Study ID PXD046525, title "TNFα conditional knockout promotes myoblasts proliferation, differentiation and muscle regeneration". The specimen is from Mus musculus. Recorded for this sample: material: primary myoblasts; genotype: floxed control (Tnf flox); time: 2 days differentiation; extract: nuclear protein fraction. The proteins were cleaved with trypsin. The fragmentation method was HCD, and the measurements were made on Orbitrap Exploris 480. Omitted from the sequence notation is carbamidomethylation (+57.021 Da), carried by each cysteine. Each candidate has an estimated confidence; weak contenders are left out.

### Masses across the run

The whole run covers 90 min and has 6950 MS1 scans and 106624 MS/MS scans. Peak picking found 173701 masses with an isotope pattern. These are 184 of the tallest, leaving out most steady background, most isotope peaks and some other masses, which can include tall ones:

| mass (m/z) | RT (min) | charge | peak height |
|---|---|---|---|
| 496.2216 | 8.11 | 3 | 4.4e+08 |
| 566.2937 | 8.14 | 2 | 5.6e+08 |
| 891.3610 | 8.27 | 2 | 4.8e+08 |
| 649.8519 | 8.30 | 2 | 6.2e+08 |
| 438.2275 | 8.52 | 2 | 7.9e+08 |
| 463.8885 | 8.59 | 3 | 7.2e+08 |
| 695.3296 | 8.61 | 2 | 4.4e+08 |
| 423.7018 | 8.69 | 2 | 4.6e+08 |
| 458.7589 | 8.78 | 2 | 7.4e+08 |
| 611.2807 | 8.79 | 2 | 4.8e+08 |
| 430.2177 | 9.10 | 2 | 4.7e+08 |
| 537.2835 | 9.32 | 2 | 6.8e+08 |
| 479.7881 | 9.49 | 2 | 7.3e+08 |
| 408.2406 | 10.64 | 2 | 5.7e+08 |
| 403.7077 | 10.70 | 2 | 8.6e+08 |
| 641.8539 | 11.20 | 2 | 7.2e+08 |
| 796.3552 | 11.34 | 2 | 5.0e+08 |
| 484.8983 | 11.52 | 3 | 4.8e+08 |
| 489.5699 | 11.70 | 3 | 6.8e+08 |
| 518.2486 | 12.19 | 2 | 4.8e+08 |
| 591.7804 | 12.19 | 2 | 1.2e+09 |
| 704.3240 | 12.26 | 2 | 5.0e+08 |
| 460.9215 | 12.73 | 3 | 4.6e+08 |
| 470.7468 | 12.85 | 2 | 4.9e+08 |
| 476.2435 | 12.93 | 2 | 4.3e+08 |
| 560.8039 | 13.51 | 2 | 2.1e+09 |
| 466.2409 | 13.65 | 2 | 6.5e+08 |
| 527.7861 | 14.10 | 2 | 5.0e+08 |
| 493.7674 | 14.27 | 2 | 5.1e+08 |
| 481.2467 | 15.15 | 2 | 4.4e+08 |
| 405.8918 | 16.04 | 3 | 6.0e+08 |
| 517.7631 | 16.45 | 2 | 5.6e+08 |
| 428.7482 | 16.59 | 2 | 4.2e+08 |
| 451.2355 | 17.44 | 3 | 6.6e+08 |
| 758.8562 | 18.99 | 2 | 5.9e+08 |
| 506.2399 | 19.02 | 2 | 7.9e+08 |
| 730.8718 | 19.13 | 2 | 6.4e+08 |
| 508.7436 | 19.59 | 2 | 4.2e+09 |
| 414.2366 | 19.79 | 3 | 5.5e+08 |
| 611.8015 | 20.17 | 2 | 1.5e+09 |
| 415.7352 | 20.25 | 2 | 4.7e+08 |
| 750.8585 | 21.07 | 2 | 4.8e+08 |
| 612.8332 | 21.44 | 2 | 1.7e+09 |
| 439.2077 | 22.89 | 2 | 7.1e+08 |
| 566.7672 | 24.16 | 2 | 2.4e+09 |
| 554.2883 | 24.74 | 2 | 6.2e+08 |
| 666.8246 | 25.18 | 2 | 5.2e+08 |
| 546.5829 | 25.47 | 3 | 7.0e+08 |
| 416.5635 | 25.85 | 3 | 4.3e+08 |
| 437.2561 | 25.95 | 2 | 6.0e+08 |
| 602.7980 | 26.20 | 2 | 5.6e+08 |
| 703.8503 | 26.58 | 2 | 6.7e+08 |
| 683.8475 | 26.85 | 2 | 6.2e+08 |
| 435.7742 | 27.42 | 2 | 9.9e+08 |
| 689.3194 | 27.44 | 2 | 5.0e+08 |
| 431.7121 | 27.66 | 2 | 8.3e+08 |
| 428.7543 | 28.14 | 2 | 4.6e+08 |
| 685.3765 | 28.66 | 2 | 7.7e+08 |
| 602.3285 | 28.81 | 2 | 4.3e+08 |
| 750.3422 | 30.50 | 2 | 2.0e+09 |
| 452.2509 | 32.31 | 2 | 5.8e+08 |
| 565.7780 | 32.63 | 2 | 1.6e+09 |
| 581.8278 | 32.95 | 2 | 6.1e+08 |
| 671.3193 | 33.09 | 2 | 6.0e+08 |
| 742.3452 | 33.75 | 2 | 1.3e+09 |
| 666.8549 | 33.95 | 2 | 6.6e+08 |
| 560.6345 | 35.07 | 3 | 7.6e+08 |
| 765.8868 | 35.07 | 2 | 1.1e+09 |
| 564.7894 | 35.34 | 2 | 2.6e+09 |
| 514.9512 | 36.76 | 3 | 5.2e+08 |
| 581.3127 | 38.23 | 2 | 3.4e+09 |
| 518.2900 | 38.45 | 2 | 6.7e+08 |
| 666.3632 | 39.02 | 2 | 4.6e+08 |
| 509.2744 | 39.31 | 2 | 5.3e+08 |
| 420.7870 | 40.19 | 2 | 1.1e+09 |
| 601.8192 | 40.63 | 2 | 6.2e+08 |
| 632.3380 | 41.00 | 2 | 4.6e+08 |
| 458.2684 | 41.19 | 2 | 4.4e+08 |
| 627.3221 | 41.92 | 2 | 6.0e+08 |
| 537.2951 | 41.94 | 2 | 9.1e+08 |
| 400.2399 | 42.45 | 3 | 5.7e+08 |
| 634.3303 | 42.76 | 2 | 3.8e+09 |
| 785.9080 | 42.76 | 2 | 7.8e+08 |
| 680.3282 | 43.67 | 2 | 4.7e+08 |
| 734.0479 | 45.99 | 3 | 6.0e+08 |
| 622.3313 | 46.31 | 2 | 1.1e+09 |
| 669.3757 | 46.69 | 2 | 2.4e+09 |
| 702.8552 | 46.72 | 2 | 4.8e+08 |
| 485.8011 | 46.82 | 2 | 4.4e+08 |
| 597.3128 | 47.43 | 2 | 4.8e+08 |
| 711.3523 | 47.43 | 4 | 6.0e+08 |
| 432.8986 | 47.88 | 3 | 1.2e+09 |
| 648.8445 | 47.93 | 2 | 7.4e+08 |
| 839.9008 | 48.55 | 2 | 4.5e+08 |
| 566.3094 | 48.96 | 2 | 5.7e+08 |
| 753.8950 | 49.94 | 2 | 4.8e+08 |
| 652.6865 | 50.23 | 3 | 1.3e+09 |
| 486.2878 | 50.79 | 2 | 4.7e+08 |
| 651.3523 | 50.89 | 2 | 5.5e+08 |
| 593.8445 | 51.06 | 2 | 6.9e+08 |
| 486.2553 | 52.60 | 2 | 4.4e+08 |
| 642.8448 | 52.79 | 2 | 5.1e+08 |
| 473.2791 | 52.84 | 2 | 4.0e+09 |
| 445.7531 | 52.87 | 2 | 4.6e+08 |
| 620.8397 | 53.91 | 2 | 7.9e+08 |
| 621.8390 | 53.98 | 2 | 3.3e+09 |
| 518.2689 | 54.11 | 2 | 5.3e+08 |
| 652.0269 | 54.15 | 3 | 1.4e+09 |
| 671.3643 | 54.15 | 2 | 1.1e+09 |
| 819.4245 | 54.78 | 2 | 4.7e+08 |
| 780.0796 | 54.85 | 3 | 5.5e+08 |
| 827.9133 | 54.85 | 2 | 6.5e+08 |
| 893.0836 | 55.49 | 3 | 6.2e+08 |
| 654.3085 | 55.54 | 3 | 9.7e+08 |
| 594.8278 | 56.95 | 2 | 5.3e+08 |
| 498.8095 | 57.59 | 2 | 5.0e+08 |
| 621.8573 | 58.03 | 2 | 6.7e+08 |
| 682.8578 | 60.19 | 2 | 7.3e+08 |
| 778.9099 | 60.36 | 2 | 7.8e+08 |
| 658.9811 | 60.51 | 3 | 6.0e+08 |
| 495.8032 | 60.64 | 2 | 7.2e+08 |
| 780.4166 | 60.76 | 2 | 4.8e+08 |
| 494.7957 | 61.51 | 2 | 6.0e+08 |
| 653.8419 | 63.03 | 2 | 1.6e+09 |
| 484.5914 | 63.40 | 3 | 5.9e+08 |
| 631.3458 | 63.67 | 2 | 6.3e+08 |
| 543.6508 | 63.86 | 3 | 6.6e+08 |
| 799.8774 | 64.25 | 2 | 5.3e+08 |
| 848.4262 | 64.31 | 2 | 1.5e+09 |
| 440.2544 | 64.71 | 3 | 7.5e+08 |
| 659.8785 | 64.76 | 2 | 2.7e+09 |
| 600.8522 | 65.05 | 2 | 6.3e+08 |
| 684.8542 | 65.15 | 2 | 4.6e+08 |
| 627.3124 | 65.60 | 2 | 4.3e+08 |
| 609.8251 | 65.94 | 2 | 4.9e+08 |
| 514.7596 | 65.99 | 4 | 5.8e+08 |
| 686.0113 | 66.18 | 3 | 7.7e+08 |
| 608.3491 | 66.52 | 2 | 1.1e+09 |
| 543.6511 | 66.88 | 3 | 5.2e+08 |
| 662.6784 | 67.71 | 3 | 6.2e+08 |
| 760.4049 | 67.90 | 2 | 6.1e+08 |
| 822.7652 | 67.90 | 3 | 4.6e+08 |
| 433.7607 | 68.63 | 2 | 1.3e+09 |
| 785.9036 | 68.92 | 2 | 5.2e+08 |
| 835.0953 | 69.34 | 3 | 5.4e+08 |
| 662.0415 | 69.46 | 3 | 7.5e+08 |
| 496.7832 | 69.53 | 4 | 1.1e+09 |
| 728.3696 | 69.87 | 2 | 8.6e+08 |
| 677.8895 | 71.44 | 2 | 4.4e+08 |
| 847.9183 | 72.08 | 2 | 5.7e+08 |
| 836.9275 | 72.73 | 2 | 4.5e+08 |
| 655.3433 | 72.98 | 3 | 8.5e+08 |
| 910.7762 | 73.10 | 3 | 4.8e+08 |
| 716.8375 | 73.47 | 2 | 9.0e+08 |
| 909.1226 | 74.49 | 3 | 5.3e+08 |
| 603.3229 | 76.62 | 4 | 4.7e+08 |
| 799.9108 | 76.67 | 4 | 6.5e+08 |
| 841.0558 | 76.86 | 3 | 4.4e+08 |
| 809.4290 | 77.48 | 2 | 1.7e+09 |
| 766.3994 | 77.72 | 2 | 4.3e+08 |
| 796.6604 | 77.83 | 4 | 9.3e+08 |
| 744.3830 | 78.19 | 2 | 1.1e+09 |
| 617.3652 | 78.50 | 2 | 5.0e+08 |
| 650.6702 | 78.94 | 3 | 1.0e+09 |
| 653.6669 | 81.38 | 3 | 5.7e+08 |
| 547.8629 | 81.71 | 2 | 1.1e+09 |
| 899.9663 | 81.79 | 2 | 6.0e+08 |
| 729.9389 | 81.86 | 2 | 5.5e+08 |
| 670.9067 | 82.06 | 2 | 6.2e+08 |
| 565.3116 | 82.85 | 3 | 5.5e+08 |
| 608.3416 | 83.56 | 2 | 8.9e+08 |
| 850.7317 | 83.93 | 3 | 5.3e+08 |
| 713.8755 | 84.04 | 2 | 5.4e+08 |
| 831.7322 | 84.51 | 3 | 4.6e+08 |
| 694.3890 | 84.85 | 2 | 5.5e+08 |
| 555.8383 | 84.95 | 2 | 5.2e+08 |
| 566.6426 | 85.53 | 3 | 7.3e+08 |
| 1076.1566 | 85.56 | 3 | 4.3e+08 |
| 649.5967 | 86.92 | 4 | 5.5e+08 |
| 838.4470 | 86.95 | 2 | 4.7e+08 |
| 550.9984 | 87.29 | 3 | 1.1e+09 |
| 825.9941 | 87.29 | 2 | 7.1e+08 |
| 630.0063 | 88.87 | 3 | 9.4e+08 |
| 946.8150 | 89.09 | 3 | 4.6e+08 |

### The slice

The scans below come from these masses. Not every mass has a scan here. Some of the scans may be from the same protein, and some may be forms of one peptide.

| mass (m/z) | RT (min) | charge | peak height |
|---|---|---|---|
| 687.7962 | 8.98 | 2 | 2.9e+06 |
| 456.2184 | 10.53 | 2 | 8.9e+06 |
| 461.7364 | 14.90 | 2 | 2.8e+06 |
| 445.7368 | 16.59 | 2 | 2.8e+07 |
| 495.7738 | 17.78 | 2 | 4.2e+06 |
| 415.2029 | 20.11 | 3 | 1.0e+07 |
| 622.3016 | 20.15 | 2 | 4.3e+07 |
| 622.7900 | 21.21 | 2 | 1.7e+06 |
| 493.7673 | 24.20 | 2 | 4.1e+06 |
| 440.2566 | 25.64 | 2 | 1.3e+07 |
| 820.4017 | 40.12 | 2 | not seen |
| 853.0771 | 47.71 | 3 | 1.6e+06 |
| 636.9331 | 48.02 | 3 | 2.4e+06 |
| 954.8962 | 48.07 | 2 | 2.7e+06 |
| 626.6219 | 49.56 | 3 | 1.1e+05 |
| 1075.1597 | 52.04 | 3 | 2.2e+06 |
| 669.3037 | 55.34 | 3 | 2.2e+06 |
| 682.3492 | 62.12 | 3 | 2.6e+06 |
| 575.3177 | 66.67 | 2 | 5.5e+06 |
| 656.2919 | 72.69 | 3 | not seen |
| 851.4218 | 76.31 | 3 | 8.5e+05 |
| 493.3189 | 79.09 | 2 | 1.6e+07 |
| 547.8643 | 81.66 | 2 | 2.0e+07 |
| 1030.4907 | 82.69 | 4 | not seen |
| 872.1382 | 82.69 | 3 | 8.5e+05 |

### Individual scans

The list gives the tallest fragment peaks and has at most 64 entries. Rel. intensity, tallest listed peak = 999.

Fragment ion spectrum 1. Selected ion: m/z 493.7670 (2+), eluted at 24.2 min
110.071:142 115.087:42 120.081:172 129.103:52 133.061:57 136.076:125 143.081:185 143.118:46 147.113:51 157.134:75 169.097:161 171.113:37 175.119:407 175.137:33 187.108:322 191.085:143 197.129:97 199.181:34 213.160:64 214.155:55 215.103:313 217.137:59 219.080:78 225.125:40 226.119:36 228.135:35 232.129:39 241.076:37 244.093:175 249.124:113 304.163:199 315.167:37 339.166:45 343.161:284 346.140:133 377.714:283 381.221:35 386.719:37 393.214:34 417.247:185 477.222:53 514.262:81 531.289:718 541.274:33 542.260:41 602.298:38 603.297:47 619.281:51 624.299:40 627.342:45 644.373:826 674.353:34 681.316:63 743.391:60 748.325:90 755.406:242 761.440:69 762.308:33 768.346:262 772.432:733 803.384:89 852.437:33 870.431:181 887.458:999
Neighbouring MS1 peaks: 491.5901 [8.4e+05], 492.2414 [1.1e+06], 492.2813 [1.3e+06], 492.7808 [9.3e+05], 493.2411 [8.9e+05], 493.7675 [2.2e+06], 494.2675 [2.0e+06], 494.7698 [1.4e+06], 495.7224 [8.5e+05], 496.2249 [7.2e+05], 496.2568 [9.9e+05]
First choice: VDQLNLER
Confidence: very high
From: Phosphatidylinositol 3,4,5-trisphosphate 5-phosphatase 2 (Inppl1, Q6P549)
Peak annotations: y1 (175.119) | a2 (187.108) | b2 (215.103) | int LN (228.135) | int DQ (244.093) | y2 (304.163) | a3 (315.167) | b3 (343.161) | y6-18^2 (377.714) | y6^2 (386.719) | y3 (417.247) | y4-17 (514.262) | y4 (531.289) | y5-17 (627.342) | y5 (644.373) | y6-17 (755.406) | y6 (772.432) | y7-17 (870.431) | y7 (887.458)

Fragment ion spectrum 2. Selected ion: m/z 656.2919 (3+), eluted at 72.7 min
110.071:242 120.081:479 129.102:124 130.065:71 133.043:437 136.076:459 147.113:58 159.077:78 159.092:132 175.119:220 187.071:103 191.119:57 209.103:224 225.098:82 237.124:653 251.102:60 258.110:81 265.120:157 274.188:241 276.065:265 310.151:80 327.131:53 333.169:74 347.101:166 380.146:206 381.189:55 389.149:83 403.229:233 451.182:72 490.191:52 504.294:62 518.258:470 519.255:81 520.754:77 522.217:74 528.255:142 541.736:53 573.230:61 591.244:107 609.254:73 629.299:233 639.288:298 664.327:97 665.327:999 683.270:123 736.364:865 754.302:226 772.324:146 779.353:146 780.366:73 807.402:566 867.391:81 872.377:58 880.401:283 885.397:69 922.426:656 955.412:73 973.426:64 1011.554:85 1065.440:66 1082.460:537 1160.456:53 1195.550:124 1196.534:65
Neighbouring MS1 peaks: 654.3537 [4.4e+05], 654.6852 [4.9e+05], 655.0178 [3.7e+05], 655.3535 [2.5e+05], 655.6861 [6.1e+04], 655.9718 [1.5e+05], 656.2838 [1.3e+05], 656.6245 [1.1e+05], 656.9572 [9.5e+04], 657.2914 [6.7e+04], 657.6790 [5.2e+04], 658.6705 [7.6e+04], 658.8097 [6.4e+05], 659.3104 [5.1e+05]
First choice: TYDAASYLCDAAFDEVR
Confidence: very high
From: Lamina-associated polypeptide 2, isoforms alpha/zeta (Tmpo, Q61033)
Peak annotations: F immonium (120.081) | C(cam) immonium (133.043) | Y immonium (136.076) | int AS (159.077) | y1 (175.119) | int DA (187.071) | a2 (237.124) | int SY (251.102) | int DAA (258.110) | b2 (265.120) | y2 (274.188) | int CD (276.065) | y5^2 (333.169) | int CDA (347.101) | b3 (380.146) | int LCD (389.149) | y3 (403.229) | b4 (451.182) | y4 (518.258) | b5 (522.217) | y9^2 (541.736) | b6-18 (591.244) | b6 (609.254) | y5 (665.327) | y6 (736.364) | b7-18 (754.302) | b7 (772.324) | y7 (807.402) | b8-18 (867.391) | b8 (885.397) | y8 (922.426) | y9-17 (1065.440) | y9 (1082.460) | b10 (1160.456) | y10 (1195.550)
Apparently also in the isolation window: SHFEQWGTLTDCVVMR, 3+, precursor 655.97. Ions: b2 (225.098) | y4 (504.294) | y5 (664.327) | y6 (779.353) | b7 (872.377) | y7 (880.401)

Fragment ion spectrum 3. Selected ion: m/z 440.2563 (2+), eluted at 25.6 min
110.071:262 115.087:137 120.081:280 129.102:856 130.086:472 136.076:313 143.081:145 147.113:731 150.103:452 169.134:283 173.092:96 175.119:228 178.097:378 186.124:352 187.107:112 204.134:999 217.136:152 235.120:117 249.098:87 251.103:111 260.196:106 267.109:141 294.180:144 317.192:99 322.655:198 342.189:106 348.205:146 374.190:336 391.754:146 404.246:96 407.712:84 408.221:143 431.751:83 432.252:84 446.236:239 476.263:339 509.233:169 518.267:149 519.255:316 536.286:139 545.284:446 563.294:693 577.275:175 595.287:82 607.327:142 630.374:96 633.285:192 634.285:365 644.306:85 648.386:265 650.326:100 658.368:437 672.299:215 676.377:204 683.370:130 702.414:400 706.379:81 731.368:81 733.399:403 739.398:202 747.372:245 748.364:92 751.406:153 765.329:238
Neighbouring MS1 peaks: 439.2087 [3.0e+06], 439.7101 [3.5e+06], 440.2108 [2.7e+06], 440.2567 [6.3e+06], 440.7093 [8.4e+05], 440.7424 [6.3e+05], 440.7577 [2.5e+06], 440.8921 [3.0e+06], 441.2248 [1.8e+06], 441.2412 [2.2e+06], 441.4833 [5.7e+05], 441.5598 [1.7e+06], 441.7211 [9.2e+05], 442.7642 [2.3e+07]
First choice: KRYDGLK
Confidence: very high
From: Translin (Tsn, Q62348)
Peak annotations: y1-18 (129.102) | y1-17 (130.086) | Y immonium (136.076) | y1 (147.113) | y2 (260.196) | b4-18 (545.284) | b4 (563.294) | b6 (733.399) | y6 (751.406)

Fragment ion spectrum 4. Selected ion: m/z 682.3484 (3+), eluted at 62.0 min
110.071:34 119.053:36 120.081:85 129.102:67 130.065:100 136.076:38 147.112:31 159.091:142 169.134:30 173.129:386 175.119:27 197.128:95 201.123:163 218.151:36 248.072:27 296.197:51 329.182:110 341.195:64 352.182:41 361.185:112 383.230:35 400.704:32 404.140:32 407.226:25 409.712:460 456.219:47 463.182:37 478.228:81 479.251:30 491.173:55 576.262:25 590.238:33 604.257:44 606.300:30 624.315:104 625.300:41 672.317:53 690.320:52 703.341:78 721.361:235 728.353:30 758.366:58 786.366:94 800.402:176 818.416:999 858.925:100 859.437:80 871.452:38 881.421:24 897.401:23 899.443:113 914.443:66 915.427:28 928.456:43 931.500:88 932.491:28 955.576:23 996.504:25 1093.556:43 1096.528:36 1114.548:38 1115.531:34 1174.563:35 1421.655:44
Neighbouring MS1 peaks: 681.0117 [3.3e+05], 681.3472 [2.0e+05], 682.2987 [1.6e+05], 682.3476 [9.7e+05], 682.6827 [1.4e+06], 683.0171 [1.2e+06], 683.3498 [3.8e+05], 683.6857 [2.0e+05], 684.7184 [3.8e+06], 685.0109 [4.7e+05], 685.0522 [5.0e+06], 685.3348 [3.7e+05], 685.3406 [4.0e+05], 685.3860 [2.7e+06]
First choice: SLQPVVSCGWLPPPAN[Deamidated]GHK
Confidence: very high
From: Sushi domain-containing protein 2 (Susd2, Q9DBX3)
Peak annotations: H immonium (110.071) | y1-18 (129.102) | y1 (147.112) | W immonium (159.091) | int PV-28 (169.134) | a2 (173.129) | int PV (197.128) | b2 (201.123) | int SC (248.072) | int PVV (296.197) | b3 (329.182) | y3 (341.195) | y7^2 (361.185) | int PVVS (383.230) | int CGW (404.140) | y8^2 (409.712) | y4 (456.219) | int PPPAN[Deamidated] (478.228) | int SCGW (491.173) | y6 (624.315) | y7 (721.361) | y8 (818.416) | y16^2 (858.925) | y17-17^2 (914.443) | b9 (928.456) | y9 (931.500) | b10-18 (1096.528) | b10 (1114.548) | y13 (1421.655)

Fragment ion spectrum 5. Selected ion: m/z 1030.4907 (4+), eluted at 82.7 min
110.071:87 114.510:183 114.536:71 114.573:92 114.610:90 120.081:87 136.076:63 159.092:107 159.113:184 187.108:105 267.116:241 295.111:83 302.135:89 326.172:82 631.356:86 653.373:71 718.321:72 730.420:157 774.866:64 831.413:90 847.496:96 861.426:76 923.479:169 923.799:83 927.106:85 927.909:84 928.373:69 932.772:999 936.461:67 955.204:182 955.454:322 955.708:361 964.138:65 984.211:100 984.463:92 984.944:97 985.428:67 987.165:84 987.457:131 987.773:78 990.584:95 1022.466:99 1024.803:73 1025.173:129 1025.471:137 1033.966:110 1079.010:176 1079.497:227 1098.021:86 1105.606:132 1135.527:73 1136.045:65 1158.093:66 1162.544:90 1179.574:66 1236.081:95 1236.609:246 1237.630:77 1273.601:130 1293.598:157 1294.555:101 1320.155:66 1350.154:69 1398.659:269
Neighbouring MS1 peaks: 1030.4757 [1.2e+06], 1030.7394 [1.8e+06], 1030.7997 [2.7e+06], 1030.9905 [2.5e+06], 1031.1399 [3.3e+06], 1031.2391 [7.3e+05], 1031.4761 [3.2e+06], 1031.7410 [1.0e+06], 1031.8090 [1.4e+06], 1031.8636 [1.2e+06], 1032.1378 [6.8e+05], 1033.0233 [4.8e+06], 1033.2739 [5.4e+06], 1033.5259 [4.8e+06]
First choice: SVDPGEDNVTEQTNHIIIPSYASWFDYNCIHVIER
Confidence: low
From: SWI/SNF complex subunit SMARCC1 (Smarcc1, P97496), if the peptide is right
Peak annotations: H immonium (110.071) | F immonium (120.081) | Y immonium (136.076) | W immonium (159.092) | a2 (159.113) | b2 (187.108) | b3 (302.135) | y5 (653.373) | y32^4 (955.204) | y32^4 iso1 (955.454) | y32^4 iso2 (955.708) | y17^2 (1079.010)

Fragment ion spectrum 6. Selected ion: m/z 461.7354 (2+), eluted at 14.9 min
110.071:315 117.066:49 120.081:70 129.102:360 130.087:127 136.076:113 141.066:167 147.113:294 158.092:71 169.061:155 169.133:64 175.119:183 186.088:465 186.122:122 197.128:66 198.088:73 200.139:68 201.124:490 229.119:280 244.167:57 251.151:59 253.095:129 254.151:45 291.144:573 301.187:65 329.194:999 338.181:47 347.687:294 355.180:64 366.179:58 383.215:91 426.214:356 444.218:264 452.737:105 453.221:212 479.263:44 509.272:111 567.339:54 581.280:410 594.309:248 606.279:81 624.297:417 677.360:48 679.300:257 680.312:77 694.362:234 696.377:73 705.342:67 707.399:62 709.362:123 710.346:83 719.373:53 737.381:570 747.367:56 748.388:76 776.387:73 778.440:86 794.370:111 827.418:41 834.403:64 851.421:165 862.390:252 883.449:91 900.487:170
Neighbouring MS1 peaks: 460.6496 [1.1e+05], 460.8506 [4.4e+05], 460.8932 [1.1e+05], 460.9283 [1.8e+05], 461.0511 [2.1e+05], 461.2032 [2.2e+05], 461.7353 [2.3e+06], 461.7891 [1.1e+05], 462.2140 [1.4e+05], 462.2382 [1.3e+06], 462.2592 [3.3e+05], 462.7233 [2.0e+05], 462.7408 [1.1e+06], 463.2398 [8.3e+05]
First choice: none found
A peptide near this m/z would explain some peaks: DIIHDPGR, 2+, precursor 461.74. Ions: y1 (175.119) | b2 (229.119) | y3 (329.194) | y4 (444.218) | b4 (479.263) | y5 (581.280) | y6 (694.362)

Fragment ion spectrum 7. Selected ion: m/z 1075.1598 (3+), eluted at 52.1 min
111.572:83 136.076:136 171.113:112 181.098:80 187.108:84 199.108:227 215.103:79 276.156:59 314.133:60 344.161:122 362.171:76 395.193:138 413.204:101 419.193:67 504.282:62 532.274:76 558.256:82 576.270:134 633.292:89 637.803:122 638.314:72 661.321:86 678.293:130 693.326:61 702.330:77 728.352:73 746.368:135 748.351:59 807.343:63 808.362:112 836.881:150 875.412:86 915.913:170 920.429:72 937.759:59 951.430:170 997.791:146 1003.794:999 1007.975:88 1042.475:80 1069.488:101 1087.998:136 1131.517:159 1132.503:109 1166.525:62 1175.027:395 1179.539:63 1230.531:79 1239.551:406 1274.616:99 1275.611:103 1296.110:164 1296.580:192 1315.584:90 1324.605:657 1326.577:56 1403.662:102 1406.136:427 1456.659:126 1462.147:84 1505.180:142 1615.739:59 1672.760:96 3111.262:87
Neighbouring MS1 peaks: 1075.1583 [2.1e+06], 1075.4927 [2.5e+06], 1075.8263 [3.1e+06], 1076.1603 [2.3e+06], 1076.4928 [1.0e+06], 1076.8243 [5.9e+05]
First choice: VDPTYGLESSCIAGTGPDEPEKLEGSEEEK
Confidence: very high
From: SWI/SNF complex subunit SMARCC1 (Smarcc1, P97496)
Peak annotations: Y immonium (136.076) | int GL (171.113) | int PT-18 (181.098) | a2 (187.108) | int PT (199.108) | b2 (215.103) | y2 (276.156) | int DPT (314.133) | int PTY-18 (344.161) | int PTY (362.171) | b4-18 (395.193) | b4 (413.204) | int PTYG (419.193) | b5-18 (558.256) | b5 (576.270) | b6 (633.292) | y11^2 (637.803) | int PTYGLE (661.321) | y6 (678.293) | y12-18^2 (693.326) | y12^2 (702.330) | b7-18 (728.352) | b7 (746.368) | y7 (807.343) | y14^2 (808.362) | y15^2 (836.881) | b8 (875.412) | y17^2 (915.913) | y8 (920.429) | y18^2 (951.430) | y28^3 (1003.794) | y19^2 (1007.975) | precursor-17^3 (1069.488) | y20^2 (1087.998) | y21^2 (1131.517) | y22-17^2 (1166.525) | y22^2 (1175.027) | y23-18^2 (1230.531) | y23^2 (1239.551) | y11 (1274.616) | y11 iso1 (1275.611) | y24^2 (1296.110) | y25-18^2 (1315.584) | y25^2 (1324.605) | y12 (1403.662) | y26^2 (1406.136) | y27^2 (1456.659) | y28^2 (1505.180) | y14 (1615.739) | y15 (1672.760)

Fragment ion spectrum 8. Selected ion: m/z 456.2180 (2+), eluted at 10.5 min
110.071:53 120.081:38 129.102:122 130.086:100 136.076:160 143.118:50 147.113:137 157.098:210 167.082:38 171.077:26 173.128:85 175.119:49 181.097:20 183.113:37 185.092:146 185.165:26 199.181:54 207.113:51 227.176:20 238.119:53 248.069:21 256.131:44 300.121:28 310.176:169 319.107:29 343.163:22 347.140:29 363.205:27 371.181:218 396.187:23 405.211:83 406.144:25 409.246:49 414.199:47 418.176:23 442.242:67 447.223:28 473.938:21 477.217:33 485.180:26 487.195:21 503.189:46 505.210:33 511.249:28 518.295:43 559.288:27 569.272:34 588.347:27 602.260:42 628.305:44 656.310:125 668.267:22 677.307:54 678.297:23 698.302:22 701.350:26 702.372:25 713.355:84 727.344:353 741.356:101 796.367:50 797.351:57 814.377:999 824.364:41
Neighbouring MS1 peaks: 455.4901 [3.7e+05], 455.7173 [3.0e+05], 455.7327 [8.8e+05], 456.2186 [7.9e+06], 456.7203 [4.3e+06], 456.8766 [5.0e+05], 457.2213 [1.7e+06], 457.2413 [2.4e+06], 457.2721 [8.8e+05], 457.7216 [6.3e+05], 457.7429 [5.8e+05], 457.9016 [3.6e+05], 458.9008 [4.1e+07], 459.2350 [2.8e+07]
First choice: PSASCVYK
Confidence: very high
From: Vitamin K-dependent gamma-carboxylase (Ggcx, Q9QYC7)
Peak annotations: y1-18 (129.102) | y1-17 (130.086) | Y immonium (136.076) | y1 (147.113) | a2 (157.098) | b2-18 (167.082) | b2 (185.092) | b3-18 (238.119) | int SC (248.069) | b3 (256.131) | y2 (310.176) | int ASC (319.107) | b4 (343.163) | int SCV (347.140) | y3 (409.246) | int ASCV (418.176) | b5-18 (485.180) | b5 (503.189) | y4 (569.272) | b6 (602.260) | y5 (656.310) | y6 (727.344) | y7-18 (796.367) | y7-17 (797.351) | y7 (814.377)

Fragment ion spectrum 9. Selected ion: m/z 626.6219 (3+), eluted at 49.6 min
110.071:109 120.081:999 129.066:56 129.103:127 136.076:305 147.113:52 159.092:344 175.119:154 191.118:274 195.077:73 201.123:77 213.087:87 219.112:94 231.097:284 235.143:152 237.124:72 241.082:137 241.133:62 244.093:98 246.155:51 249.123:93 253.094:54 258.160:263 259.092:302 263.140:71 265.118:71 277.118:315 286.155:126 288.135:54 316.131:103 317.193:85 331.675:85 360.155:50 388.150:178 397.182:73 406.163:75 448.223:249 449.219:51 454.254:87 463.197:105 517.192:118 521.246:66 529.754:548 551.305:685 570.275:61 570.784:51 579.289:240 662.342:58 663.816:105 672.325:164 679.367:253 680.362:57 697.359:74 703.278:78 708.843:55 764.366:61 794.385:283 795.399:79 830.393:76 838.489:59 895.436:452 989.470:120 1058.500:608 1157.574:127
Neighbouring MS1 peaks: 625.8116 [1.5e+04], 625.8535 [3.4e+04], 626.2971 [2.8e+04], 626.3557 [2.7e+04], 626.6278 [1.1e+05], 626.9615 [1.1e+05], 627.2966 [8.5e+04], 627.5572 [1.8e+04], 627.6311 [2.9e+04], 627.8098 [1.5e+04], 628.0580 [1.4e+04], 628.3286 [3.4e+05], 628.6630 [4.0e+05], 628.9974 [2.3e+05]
First choice: EEFEWVYTDQPHAAR
Confidence: very high
From: Sphingolipid delta(4)-desaturase DES1 (Degs1, O09005)
Peak annotations: H immonium (110.071) | F immonium (120.081) | Y immonium (136.076) | W immonium (159.092) | y1 (175.119) | y4-17^2 (219.112) | a2 (231.097) | int VY-28 (235.143) | int YT-28 (237.124) | b2-18 (241.082) | int DQ (244.093) | y2 (246.155) | int EF-28 (249.123) | int WV-28 (258.160) | b2 (259.092) | int VY (263.140) | int YT (265.118) | int EF (277.118) | int WV (286.155) | int EW-28 (288.135) | int EW (316.131) | y3 (317.193) | y6-17^2 (331.675) | b3-18 (388.150) | b3 (406.163) | y8^2 (448.223) | int WVY (449.219) | y4 (454.254) | int FEW (463.197) | b4-18 (517.192) | y9-17^2 (521.246) | y9^2 (529.754) | y5 (551.305) | y10-18^2 (570.275) | y10-17^2 (570.784) | y10^2 (579.289) | y6-17 (662.342) | y11-17^2 (663.816) | y11^2 (672.325) | y6 (679.367) | b5-18 (703.278) | y7 (794.385) | y8 (895.436) | y9 (1058.500) | y10 (1157.574)

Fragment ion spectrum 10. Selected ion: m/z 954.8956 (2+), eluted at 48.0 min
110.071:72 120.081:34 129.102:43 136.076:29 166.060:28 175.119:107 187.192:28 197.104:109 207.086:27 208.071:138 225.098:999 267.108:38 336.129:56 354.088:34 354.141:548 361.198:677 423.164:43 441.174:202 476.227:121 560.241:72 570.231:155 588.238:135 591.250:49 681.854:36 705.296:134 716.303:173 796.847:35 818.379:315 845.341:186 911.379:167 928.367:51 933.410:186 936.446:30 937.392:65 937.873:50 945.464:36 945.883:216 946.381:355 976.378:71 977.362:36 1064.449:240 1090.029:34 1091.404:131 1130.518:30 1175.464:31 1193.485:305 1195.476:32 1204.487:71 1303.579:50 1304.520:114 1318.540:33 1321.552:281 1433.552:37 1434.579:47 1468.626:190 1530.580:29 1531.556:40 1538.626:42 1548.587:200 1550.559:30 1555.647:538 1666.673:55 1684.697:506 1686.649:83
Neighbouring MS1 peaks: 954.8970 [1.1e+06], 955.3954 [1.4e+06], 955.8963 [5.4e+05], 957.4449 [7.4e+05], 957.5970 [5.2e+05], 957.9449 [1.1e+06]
First choice: SHESFQEMDLNDDWR
Confidence: very high
From: Peptidyl-prolyl cis-trans isomerase FKBP14 (Fkbp14, P59024)
Peak annotations: H immonium (110.071) | F immonium (120.081) | y1 (175.119) | a2 (197.104) | b2-18 (207.086) | b2 (225.098) | int HE (267.108) | b3-18 (336.129) | b3 (354.141) | y2 (361.198) | b4-18 (423.164) | b4 (441.174) | y3 (476.227) | b5-18 (570.231) | b5 (588.238) | y4 (591.250) | y5 (705.296) | b6 (716.303) | y6 (818.379) | b7 (845.341) | y14^2 (911.379) | y7 (933.410) | precursor-18^2 (945.883) | precursor-17^2 (946.381) | b8 (976.378) | y8 (1064.449) | b9 (1091.404) | y9-18 (1175.464) | y9 (1193.485) | b10 (1204.487) | y10-17 (1304.520) | b11 (1318.540) | y10 (1321.552) | b12 (1433.552) | y11 (1468.626) | b13-18 (1530.580) | b13-17 (1531.556) | y12-17 (1538.626) | b13 (1548.587) | y12 (1555.647) | y13-18 (1666.673) | y13 (1684.697)

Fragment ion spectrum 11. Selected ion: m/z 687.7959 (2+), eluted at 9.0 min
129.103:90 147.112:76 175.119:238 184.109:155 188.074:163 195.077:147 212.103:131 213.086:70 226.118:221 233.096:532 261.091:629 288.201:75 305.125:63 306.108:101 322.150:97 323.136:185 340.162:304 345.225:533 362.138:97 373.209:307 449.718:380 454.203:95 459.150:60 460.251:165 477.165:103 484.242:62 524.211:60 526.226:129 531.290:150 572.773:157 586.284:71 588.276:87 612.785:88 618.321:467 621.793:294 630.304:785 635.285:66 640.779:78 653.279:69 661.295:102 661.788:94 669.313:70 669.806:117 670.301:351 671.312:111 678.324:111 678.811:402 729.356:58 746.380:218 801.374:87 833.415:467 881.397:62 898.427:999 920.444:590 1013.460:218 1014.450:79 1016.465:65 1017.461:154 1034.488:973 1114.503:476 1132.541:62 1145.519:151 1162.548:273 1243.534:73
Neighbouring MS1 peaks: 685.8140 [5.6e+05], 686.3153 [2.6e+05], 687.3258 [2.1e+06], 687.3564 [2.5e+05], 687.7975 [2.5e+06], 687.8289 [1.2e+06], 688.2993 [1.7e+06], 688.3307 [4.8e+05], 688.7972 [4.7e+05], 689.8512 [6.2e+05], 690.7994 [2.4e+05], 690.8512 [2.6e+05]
First choice: METDPDGQQPEK
Confidence: very high
From: SWI/SNF complex subunit SMARCC1 (Smarcc1, P97496)
Peak annotations: y1-18 (129.103) | y1 (147.112) | a2 (233.096) | b2 (261.091) | b3 (362.138) | y3 (373.209) | y8^2 (449.718) | b4-18 (459.150) | b4 (477.165) | y4-17 (484.242) | int PDGQQ (526.226) | y6-17 (669.313) | y7 (801.374) | y8-17 (881.397) | y8 (898.427) | y9 (1013.460) | y10 (1114.503) | y11 (1243.534)
Apparently also in the isolation window: NPQNSSQSADGLR, 2+, precursor 687.33. Ions: y1 (175.119) | b2 (212.103) | y2 (288.201) | b3 (340.162) | y3 (345.225) | b4 (454.203) | y4 (460.251) | y5 (531.290) | y6 (618.321) | y7 (746.380) | y8 (833.415) | y9 (920.444) | y10 (1034.488) | y11 (1162.548)

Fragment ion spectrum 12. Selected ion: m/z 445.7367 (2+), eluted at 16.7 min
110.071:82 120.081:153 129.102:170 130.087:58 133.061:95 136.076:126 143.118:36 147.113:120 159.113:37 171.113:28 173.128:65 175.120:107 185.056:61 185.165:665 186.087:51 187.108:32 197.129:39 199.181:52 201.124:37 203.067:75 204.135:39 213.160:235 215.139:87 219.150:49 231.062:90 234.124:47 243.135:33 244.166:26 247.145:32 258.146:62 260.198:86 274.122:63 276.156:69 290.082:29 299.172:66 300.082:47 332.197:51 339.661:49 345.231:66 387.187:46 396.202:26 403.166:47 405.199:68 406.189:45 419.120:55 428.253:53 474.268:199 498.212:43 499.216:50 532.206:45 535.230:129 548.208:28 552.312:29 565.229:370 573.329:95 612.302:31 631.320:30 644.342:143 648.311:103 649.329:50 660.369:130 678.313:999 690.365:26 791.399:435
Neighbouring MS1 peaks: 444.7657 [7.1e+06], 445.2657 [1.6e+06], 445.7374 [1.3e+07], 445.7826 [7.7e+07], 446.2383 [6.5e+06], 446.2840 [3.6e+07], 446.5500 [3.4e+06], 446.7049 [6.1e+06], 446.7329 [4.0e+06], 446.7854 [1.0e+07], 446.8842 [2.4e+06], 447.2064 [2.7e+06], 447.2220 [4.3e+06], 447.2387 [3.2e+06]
First choice: VLICEEK
Confidence: very high
From: WD repeat-containing protein 48 (Wdr48, Q8BH57)
Peak annotations: y1-18 (129.102) | y1-17 (130.087) | y1 (147.113) | a2 (185.165) | b2 (213.160) | y2-18 (258.146) | int IC (274.122) | y2 (276.156) | int CE (290.082) | y5^2 (339.661) | y3-18 (387.187) | y6^2 (396.202) | int ICE (403.166) | y3 (405.199) | int ICEE (532.206) | y4-17 (548.208) | y4 (565.229) | y5 (678.313) | y6 (791.399)

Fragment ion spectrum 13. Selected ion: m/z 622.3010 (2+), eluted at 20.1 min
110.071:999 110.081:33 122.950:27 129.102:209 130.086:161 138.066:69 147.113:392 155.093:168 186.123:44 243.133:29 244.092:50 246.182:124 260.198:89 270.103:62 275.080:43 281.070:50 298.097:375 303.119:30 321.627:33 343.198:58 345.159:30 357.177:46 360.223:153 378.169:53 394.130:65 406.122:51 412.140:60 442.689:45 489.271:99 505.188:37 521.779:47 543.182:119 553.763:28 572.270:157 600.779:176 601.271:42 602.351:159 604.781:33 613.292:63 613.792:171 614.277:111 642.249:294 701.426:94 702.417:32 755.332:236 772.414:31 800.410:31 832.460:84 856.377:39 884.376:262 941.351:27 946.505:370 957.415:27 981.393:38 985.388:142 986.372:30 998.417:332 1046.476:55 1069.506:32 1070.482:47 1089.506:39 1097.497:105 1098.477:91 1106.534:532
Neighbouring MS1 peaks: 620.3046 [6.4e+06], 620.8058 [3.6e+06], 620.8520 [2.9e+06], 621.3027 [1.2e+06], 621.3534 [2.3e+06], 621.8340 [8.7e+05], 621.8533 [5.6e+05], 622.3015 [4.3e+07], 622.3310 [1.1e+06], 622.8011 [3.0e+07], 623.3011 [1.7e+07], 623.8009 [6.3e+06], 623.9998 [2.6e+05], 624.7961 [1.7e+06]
First choice: HCNMVLENVK
Confidence: very high
From: Small nuclear ribonucleoprotein Sm D2 (Snrpd2, P62317)
Peak annotations: H immonium (110.071) | y1-18 (129.102) | y1-17 (130.086) | y1 (147.113) | int LE (243.133) | int EN (244.092) | y2 (246.182) | a2 (270.103) | int CN (275.080) | b2 (298.097) | b5^2 (321.627) | y3-17 (343.198) | int NMV (345.159) | int LEN (357.177) | y3 (360.223) | b6^2 (378.169) | b3-18 (394.130) | int CNM (406.122) | b3 (412.140) | b7^2 (442.689) | y4 (489.271) | int CNMV (505.188) | b4 (543.182) | y9^2 (553.763) | y5 (602.351) | precursor-18^2 (613.292) | precursor-17^2 (613.792) | b5 (642.249) | y6 (701.426) | b6 (755.332) | y7 (832.460) | a7 (856.377) | b7 (884.376) | y8 (946.505) | b8-17 (981.393) | b8 (998.417) | y9-17 (1089.506) | b9 (1097.497) | y9 (1106.534)

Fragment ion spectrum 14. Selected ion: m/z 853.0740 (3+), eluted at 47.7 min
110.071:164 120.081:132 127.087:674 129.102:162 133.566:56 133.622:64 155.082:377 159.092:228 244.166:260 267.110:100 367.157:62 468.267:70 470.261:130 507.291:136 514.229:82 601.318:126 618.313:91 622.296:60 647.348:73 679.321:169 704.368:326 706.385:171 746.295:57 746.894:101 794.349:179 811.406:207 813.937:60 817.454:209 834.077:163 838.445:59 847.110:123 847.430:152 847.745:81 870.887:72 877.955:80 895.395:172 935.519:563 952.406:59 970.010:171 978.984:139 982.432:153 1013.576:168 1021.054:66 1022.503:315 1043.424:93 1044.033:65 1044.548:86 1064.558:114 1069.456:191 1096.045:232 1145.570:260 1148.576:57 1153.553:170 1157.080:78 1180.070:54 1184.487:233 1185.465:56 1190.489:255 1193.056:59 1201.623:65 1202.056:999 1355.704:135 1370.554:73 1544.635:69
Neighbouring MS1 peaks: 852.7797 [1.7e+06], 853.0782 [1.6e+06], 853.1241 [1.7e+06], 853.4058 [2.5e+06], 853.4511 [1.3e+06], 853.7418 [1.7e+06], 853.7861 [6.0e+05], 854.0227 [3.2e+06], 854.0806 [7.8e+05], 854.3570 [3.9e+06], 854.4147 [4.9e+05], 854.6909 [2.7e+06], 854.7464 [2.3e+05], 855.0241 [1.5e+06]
First choice: GPPDFSSDEEREPTPVLGSGASVGR[Methyl]
Confidence: very low
From: Lamina-associated polypeptide 2, isoforms alpha/zeta (Tmpo, Q61033), if the peptide is right
Peak annotations: F immonium (120.081) | a2 (127.087) | b2 (155.082) | b4 (367.157) | y11^2 (507.291) | b5 (514.229) | y7 (647.348) | y8 (704.368) | y9 (817.454) | b16^2 (870.887) | y17^2 (877.955) | y19^2 (978.984) | y11 (1013.576) | y20^2 (1022.503) | y21^2 (1096.045) | y22^2 (1153.553) | b14 (1544.635)

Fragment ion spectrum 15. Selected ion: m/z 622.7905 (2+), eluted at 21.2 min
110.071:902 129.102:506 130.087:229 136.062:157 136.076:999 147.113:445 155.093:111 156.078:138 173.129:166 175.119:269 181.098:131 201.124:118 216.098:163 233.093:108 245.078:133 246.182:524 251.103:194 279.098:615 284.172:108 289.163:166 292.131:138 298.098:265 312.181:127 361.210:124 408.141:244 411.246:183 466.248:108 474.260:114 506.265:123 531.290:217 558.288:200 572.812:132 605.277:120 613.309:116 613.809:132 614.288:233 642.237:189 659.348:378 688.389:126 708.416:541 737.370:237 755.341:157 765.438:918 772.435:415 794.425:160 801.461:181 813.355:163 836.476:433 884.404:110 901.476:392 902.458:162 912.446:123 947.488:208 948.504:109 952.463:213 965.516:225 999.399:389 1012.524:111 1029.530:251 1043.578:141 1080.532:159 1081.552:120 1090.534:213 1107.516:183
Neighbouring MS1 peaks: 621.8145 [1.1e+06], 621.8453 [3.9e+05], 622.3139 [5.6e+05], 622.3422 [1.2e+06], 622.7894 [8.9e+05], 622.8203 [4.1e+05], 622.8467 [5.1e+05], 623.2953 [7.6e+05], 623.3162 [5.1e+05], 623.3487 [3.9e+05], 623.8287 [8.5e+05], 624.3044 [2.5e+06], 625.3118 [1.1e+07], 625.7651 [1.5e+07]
Relative to scan 13, the neutral mass is about 0.98 Da heavier. Recurring here: scan 13's b2, b6, y1 and y2. Shifted by that mass: that scan's b8 to 999.399, y3 to 361.210, y8 to 947.488, y9 to 1107.516.
First choice: HCNMVLEN[Deamidated]VK
Confidence: very high
From: Small nuclear ribonucleoprotein Sm D2 (Snrpd2, P62317)
Peak annotations: H immonium (110.071) | y1-18 (129.102) | y1-17 (130.087) | y1 (147.113) | y2 (246.182) | b2 (298.098) | y3 (361.210) | precursor-17^2 (614.288) | b6 (755.341) | y8 (947.488) | b8 (999.399) | y9 (1107.516)

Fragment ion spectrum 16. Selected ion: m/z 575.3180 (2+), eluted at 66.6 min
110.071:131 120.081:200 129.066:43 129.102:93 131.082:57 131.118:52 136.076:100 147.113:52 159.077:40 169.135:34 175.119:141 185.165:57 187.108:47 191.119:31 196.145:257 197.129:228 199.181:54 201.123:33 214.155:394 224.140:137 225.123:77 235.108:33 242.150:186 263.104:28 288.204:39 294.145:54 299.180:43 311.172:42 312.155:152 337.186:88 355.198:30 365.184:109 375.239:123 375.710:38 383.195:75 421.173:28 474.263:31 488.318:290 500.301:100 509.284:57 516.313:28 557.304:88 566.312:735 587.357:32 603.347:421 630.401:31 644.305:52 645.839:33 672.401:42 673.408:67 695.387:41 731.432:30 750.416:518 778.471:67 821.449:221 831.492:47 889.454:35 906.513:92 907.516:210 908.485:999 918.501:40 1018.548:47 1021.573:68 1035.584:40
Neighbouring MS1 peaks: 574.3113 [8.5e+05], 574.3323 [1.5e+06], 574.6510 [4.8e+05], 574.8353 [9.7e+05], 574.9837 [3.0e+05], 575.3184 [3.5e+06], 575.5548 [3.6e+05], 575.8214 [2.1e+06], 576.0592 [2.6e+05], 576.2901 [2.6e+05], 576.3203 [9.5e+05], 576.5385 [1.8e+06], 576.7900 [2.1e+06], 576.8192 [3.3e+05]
First choice: QLSAFDISLR
Confidence: very high
From: Phosphatidylinositol 3,4,5-trisphosphate 5-phosphatase 2 (Inppl1, Q6P549)
Peak annotations: F immonium (120.081) | int SA-28 (131.082) | int SA (159.077) | y1 (175.119) | int LS (201.123) | a2 (214.155) | b2-18 (224.140) | b2-17 (225.123) | int FD-28 (235.108) | b2 (242.150) | int FD (263.104) | y2 (288.204) | b3-18 (311.172) | b3-17 (312.155) | y3 (375.239) | y6^2 (375.710) | b4-17 (383.195) | int SAFD (421.173) | y4 (488.318) | precursor-18^2 (566.312) | y5 (603.347) | b6-18 (644.305) | y6 (750.416) | y7 (821.449) | y8 (908.485) | y9 (1021.573)

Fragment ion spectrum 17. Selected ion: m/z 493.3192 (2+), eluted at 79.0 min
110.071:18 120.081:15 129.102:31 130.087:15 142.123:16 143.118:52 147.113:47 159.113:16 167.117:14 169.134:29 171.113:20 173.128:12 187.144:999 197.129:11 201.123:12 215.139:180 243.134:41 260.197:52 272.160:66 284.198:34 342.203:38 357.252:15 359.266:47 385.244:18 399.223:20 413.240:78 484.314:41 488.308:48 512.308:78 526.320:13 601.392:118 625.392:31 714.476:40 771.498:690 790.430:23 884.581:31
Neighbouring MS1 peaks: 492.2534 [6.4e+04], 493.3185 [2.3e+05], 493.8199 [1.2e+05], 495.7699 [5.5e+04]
First choice: TLGILEVLK
Confidence: very high
From: Peptidyl-prolyl cis-trans isomerase FKBP14 (Fkbp14, P59024)
Peak annotations: y1-18 (129.102) | y1-17 (130.087) | int LG-28 (143.118) | y1 (147.113) | int LG (171.113) | a2 (187.144) | b2-18 (197.129) | b2 (215.139) | int LE (243.134) | y2 (260.197) | b3 (272.160) | int LGI (284.198) | int LEV (342.203) | a4 (357.252) | y3 (359.266) | b4 (385.244) | int GILE (413.240) | precursor-18^2 (484.314) | y4 (488.308) | y5 (601.392) | y6 (714.476) | y7 (771.498) | y8 (884.581)

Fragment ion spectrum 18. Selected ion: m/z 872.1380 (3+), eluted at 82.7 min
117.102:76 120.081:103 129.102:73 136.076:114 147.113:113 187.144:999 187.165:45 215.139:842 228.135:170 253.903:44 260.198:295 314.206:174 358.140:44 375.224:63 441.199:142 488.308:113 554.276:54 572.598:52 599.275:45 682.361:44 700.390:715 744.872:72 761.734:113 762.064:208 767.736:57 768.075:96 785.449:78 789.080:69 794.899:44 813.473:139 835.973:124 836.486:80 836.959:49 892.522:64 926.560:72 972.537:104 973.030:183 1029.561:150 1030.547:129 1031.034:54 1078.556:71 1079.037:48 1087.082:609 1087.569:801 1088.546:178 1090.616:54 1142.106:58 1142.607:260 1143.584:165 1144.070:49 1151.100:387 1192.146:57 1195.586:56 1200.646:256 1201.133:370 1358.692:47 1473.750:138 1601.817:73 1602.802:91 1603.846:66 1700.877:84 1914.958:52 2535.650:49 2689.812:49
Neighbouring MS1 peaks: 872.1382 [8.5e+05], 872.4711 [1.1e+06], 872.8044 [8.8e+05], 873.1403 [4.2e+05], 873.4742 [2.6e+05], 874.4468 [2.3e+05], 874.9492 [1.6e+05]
First choice: TLVQN[Deamidated]NCLTRPNIYLIPDIDLK
Confidence: high
From: SWI/SNF complex subunit SMARCC1 (Smarcc1, P97496)
Peak annotations: y1-18 (129.102) | Y immonium (136.076) | y1 (147.113) | a2 (187.144) | b2 (215.139) | int VQ (228.135) | y2 (260.198) | b3 (314.206) | int QN[Deamidated]N (358.140) | y3 (375.224) | int PDID (441.199) | y4 (488.308) | y6 (700.390) | y19^3 (767.736) | y19^3 iso1 (768.075) | y13^2 (785.449) | y7 (813.473) | y14^2 (835.973) | y15^2 (892.522) | y8 (926.560) | y16^2 (972.537) | y17^2 (1029.561) | y18-17^2 (1078.556) | y18^2 (1087.082) | y19-18^2 (1142.106) | y19^2 (1151.100) | y20^2 (1200.646)

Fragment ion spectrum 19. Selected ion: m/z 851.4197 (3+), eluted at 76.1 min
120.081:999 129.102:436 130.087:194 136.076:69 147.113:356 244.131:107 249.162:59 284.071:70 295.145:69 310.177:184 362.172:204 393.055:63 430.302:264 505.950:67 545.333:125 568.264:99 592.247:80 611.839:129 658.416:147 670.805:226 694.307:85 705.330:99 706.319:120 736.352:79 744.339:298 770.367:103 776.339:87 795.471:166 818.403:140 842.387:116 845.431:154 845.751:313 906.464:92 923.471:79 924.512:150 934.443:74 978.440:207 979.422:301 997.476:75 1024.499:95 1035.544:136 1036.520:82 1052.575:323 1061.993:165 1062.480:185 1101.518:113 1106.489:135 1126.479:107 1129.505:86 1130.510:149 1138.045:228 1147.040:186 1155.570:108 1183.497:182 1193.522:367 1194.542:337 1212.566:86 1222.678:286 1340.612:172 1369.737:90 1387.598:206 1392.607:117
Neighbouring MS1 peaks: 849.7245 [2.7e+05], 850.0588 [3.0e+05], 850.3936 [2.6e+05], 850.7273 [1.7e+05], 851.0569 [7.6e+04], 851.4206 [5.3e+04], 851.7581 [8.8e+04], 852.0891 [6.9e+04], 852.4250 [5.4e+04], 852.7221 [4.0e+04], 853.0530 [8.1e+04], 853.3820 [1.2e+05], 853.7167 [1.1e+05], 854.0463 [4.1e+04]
First choice: KN[Deamidated]NFSDTGNFGFGIQEHIDLGIK
Confidence: moderate
Could also be: KNN[Deamidated]FSDTGNFGFGIQEHIDLGIK (very low); KNNFSDTGN[Deamidated]FGFGIQEHIDLGIK (very low)
From: Large ribosomal subunit protein uL5 (Rpl11, Q9CXW4)
Peak annotations (top candidate): F immonium (120.081) | y1-18 (129.102) | y1-17 (130.087) | y1 (147.113) | b2 (244.131) | y4 (430.302) | y5 (545.333) | b11^2 (592.247) | y11^2 (611.839) | y6 (658.416) | b13^2 (694.307) | y7 (795.471) | precursor-18^3 (845.431) | precursor-17^3 (845.751) | y17^2 (923.471) | y8 (924.512) | b9 (979.422) | y19^2 (1024.499) | y9-17 (1035.544) | y9 (1052.575) | b19^2 (1061.993) | b10 (1126.479) | b21-18^2 (1138.045) | b21^2 (1147.040) | b11 (1183.497) | y22^2 (1212.566) | y11 (1222.678) | y12 (1369.737) | b13 (1387.598)

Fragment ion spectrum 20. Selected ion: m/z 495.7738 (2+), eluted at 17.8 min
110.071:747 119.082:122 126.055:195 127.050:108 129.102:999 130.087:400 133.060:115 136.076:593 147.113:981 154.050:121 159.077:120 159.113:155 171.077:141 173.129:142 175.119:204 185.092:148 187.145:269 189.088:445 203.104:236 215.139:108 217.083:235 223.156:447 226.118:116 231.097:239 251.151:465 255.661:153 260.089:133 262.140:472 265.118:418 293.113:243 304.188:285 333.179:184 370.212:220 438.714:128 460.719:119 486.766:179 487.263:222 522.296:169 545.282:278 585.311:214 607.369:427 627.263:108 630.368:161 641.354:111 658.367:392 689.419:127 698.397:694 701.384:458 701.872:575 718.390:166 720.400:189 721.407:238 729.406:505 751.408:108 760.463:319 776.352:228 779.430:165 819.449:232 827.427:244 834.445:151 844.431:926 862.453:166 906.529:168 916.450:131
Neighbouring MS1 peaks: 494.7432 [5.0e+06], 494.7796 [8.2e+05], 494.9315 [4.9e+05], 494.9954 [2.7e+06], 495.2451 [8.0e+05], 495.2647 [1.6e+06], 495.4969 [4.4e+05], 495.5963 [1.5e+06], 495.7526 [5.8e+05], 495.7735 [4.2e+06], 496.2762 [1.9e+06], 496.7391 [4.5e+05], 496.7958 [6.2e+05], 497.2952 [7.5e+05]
First choice: RPGFSIADK
Confidence: very high
From: Large ribosomal subunit protein uL5 (Rpl11, Q9CXW4)
Peak annotations: y1-18 (129.102) | y1-17 (130.087) | y1 (147.113) | y2 (262.140) | y3 (333.179) | precursor-18^2 (486.766) | precursor-17^2 (487.263) | b5 (545.282) | a6 (630.368) | b6 (658.367) | b7 (729.406) | y8 (834.445) | b8 (844.431)

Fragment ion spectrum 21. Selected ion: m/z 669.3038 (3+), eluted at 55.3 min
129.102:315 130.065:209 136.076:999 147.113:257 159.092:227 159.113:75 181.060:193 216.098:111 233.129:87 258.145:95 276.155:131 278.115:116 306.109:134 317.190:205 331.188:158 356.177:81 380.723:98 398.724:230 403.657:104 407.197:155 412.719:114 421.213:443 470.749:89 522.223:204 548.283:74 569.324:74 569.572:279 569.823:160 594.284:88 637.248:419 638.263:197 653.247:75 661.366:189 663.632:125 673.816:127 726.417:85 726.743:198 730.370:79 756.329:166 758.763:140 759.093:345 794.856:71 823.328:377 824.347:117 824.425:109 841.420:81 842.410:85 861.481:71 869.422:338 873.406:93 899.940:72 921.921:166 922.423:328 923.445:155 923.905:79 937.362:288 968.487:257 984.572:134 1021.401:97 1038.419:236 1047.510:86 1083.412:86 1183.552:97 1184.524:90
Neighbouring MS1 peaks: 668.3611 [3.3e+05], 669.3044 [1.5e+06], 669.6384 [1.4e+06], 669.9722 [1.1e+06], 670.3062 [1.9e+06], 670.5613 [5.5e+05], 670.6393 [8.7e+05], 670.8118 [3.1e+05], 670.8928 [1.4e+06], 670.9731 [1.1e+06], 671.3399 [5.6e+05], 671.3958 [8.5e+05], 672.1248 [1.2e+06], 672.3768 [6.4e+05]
First choice: unassigned

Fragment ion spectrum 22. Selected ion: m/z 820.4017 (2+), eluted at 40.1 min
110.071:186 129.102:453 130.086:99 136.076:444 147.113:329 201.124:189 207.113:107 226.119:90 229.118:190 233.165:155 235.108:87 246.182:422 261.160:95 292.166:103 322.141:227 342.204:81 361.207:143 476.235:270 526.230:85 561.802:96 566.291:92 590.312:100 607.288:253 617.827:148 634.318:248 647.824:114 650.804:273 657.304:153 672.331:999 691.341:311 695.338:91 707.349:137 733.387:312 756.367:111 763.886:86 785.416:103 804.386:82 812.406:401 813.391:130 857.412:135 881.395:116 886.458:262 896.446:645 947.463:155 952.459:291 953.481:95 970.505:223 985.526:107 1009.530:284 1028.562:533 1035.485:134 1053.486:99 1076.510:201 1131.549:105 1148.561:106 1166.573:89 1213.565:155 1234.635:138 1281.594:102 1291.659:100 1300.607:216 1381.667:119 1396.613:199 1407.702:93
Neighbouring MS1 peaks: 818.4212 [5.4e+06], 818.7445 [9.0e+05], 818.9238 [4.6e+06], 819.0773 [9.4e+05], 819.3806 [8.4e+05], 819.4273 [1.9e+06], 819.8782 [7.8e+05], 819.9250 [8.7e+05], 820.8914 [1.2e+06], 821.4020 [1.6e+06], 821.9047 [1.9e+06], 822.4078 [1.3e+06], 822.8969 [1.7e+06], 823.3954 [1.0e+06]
First choice: no peptide assigned

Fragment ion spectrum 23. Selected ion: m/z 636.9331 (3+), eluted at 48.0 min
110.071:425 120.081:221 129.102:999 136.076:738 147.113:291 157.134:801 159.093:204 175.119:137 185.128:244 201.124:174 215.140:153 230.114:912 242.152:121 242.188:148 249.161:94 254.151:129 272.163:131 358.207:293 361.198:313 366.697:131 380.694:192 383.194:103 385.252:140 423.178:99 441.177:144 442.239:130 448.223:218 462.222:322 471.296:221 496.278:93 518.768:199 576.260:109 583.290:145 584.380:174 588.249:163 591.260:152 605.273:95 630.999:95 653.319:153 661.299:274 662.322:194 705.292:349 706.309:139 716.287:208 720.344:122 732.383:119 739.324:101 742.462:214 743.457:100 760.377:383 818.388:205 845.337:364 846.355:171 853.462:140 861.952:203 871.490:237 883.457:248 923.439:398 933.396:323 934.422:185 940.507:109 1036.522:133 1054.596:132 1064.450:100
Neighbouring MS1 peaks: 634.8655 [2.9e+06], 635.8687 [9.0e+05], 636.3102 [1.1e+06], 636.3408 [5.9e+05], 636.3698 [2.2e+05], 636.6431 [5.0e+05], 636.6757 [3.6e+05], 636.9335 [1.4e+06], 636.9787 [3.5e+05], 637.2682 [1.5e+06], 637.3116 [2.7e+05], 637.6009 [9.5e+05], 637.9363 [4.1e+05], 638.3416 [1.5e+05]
The same neutral mass as scan 10, at another charge and at about the same time. Recurring here: that scan's b7, y1, y2, y4, y5, y6, y7 and y8.
First choice: SHESFQEMDLNDDWR
Confidence: very high
From: Peptidyl-prolyl cis-trans isomerase FKBP14 (Fkbp14, P59024)
Peak annotations: H immonium (110.071) | F immonium (120.081) | W immonium (159.093) | y1 (175.119) | y2 (361.198) | b7^2 (423.178) | b4 (441.177) | b5 (588.249) | y4 (591.260) | y5 (705.292) | b6 (716.287) | y6 (818.388) | b7 (845.337) | y7 (933.396) | y8 (1064.450)

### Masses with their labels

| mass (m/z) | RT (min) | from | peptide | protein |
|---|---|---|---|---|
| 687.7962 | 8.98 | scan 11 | METDPDGQQPEK | Smarcc1 |
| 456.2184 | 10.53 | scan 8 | PSASCVYK | Ggcx |
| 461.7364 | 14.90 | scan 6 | unassigned | - |
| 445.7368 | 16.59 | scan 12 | VLICEEK | Wdr48 |
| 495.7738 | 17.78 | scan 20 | RPGFSIADK | Rpl11 |
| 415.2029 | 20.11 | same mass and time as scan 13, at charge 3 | HCNMVLENVK | Snrpd2 |
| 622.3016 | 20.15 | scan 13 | HCNMVLENVK | Snrpd2 |
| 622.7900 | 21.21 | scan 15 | HCNMVLEN[Deamidated]VK | Snrpd2 |
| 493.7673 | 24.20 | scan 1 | VDQLNLER | Inppl1 |
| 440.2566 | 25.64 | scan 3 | KRYDGLK | Tsn |
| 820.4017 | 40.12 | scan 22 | unassigned | - |
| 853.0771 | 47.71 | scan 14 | GPPDFSSDEEREPTPVLGSGASVGR[Methyl] (only a guess) | Tmpo, if the peptide is right |
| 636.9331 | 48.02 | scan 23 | SHESFQEMDLNDDWR | Fkbp14 |
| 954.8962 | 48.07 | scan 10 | SHESFQEMDLNDDWR | Fkbp14 |
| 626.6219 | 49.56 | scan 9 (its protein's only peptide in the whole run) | EEFEWVYTDQPHAAR | Degs1 (rests on one peptide) |
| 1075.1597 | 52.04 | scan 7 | VDPTYGLESSCIAGTGPDEPEKLEGSEEEK | Smarcc1 |
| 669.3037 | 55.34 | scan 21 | unassigned | - |
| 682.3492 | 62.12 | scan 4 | SLQPVVSCGWLPPPAN[Deamidated]GHK | Susd2 |
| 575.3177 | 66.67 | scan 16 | QLSAFDISLR | Inppl1 |
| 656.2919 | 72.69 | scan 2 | TYDAASYLCDAAFDEVR | Tmpo |
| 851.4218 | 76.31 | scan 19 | KN[Deamidated]NFSDTGNFGFGIQEHIDLGIK (site uncertain) | Rpl11 |
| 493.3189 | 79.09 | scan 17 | TLGILEVLK | Fkbp14 |
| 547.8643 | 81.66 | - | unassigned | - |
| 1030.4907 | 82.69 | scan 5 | SVDPGEDNVTEQTNHIIIPSYASWFDYNCIHVIER (uncertain) | Smarcc1, if the peptide is right |
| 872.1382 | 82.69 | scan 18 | TLVQN[Deamidated]NCLTRPNIYLIPDIDLK | Smarcc1 |

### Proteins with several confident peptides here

- Scans 1 and 16: 2 peptides of Phosphatidylinositol 3,4,5-trisphosphate 5-phosphatase 2 (Inppl1, Q6P549). These scans cover residues 590-599 and 635-642 of its 1257 residues.
- Scans 7, 11 and 18: 3 peptides of SWI/SNF complex subunit SMARCC1 (Smarcc1, P97496). These scans cover residues 157-178 and 750-791 of its 1104 residues. Scan 5 may belong here too.
- Scans 10, 17 and 23: 2 peptides of Peptidyl-prolyl cis-trans isomerase FKBP14 (Fkbp14, P59024). These scans cover residues 78-86 and 140-154 of its 211 residues.
- Scans 19 and 20: 2 peptides of Large ribosomal subunit protein uL5 (Rpl11, Q9CXW4). These scans cover residues 96-118 and 136-144 of its 178 residues.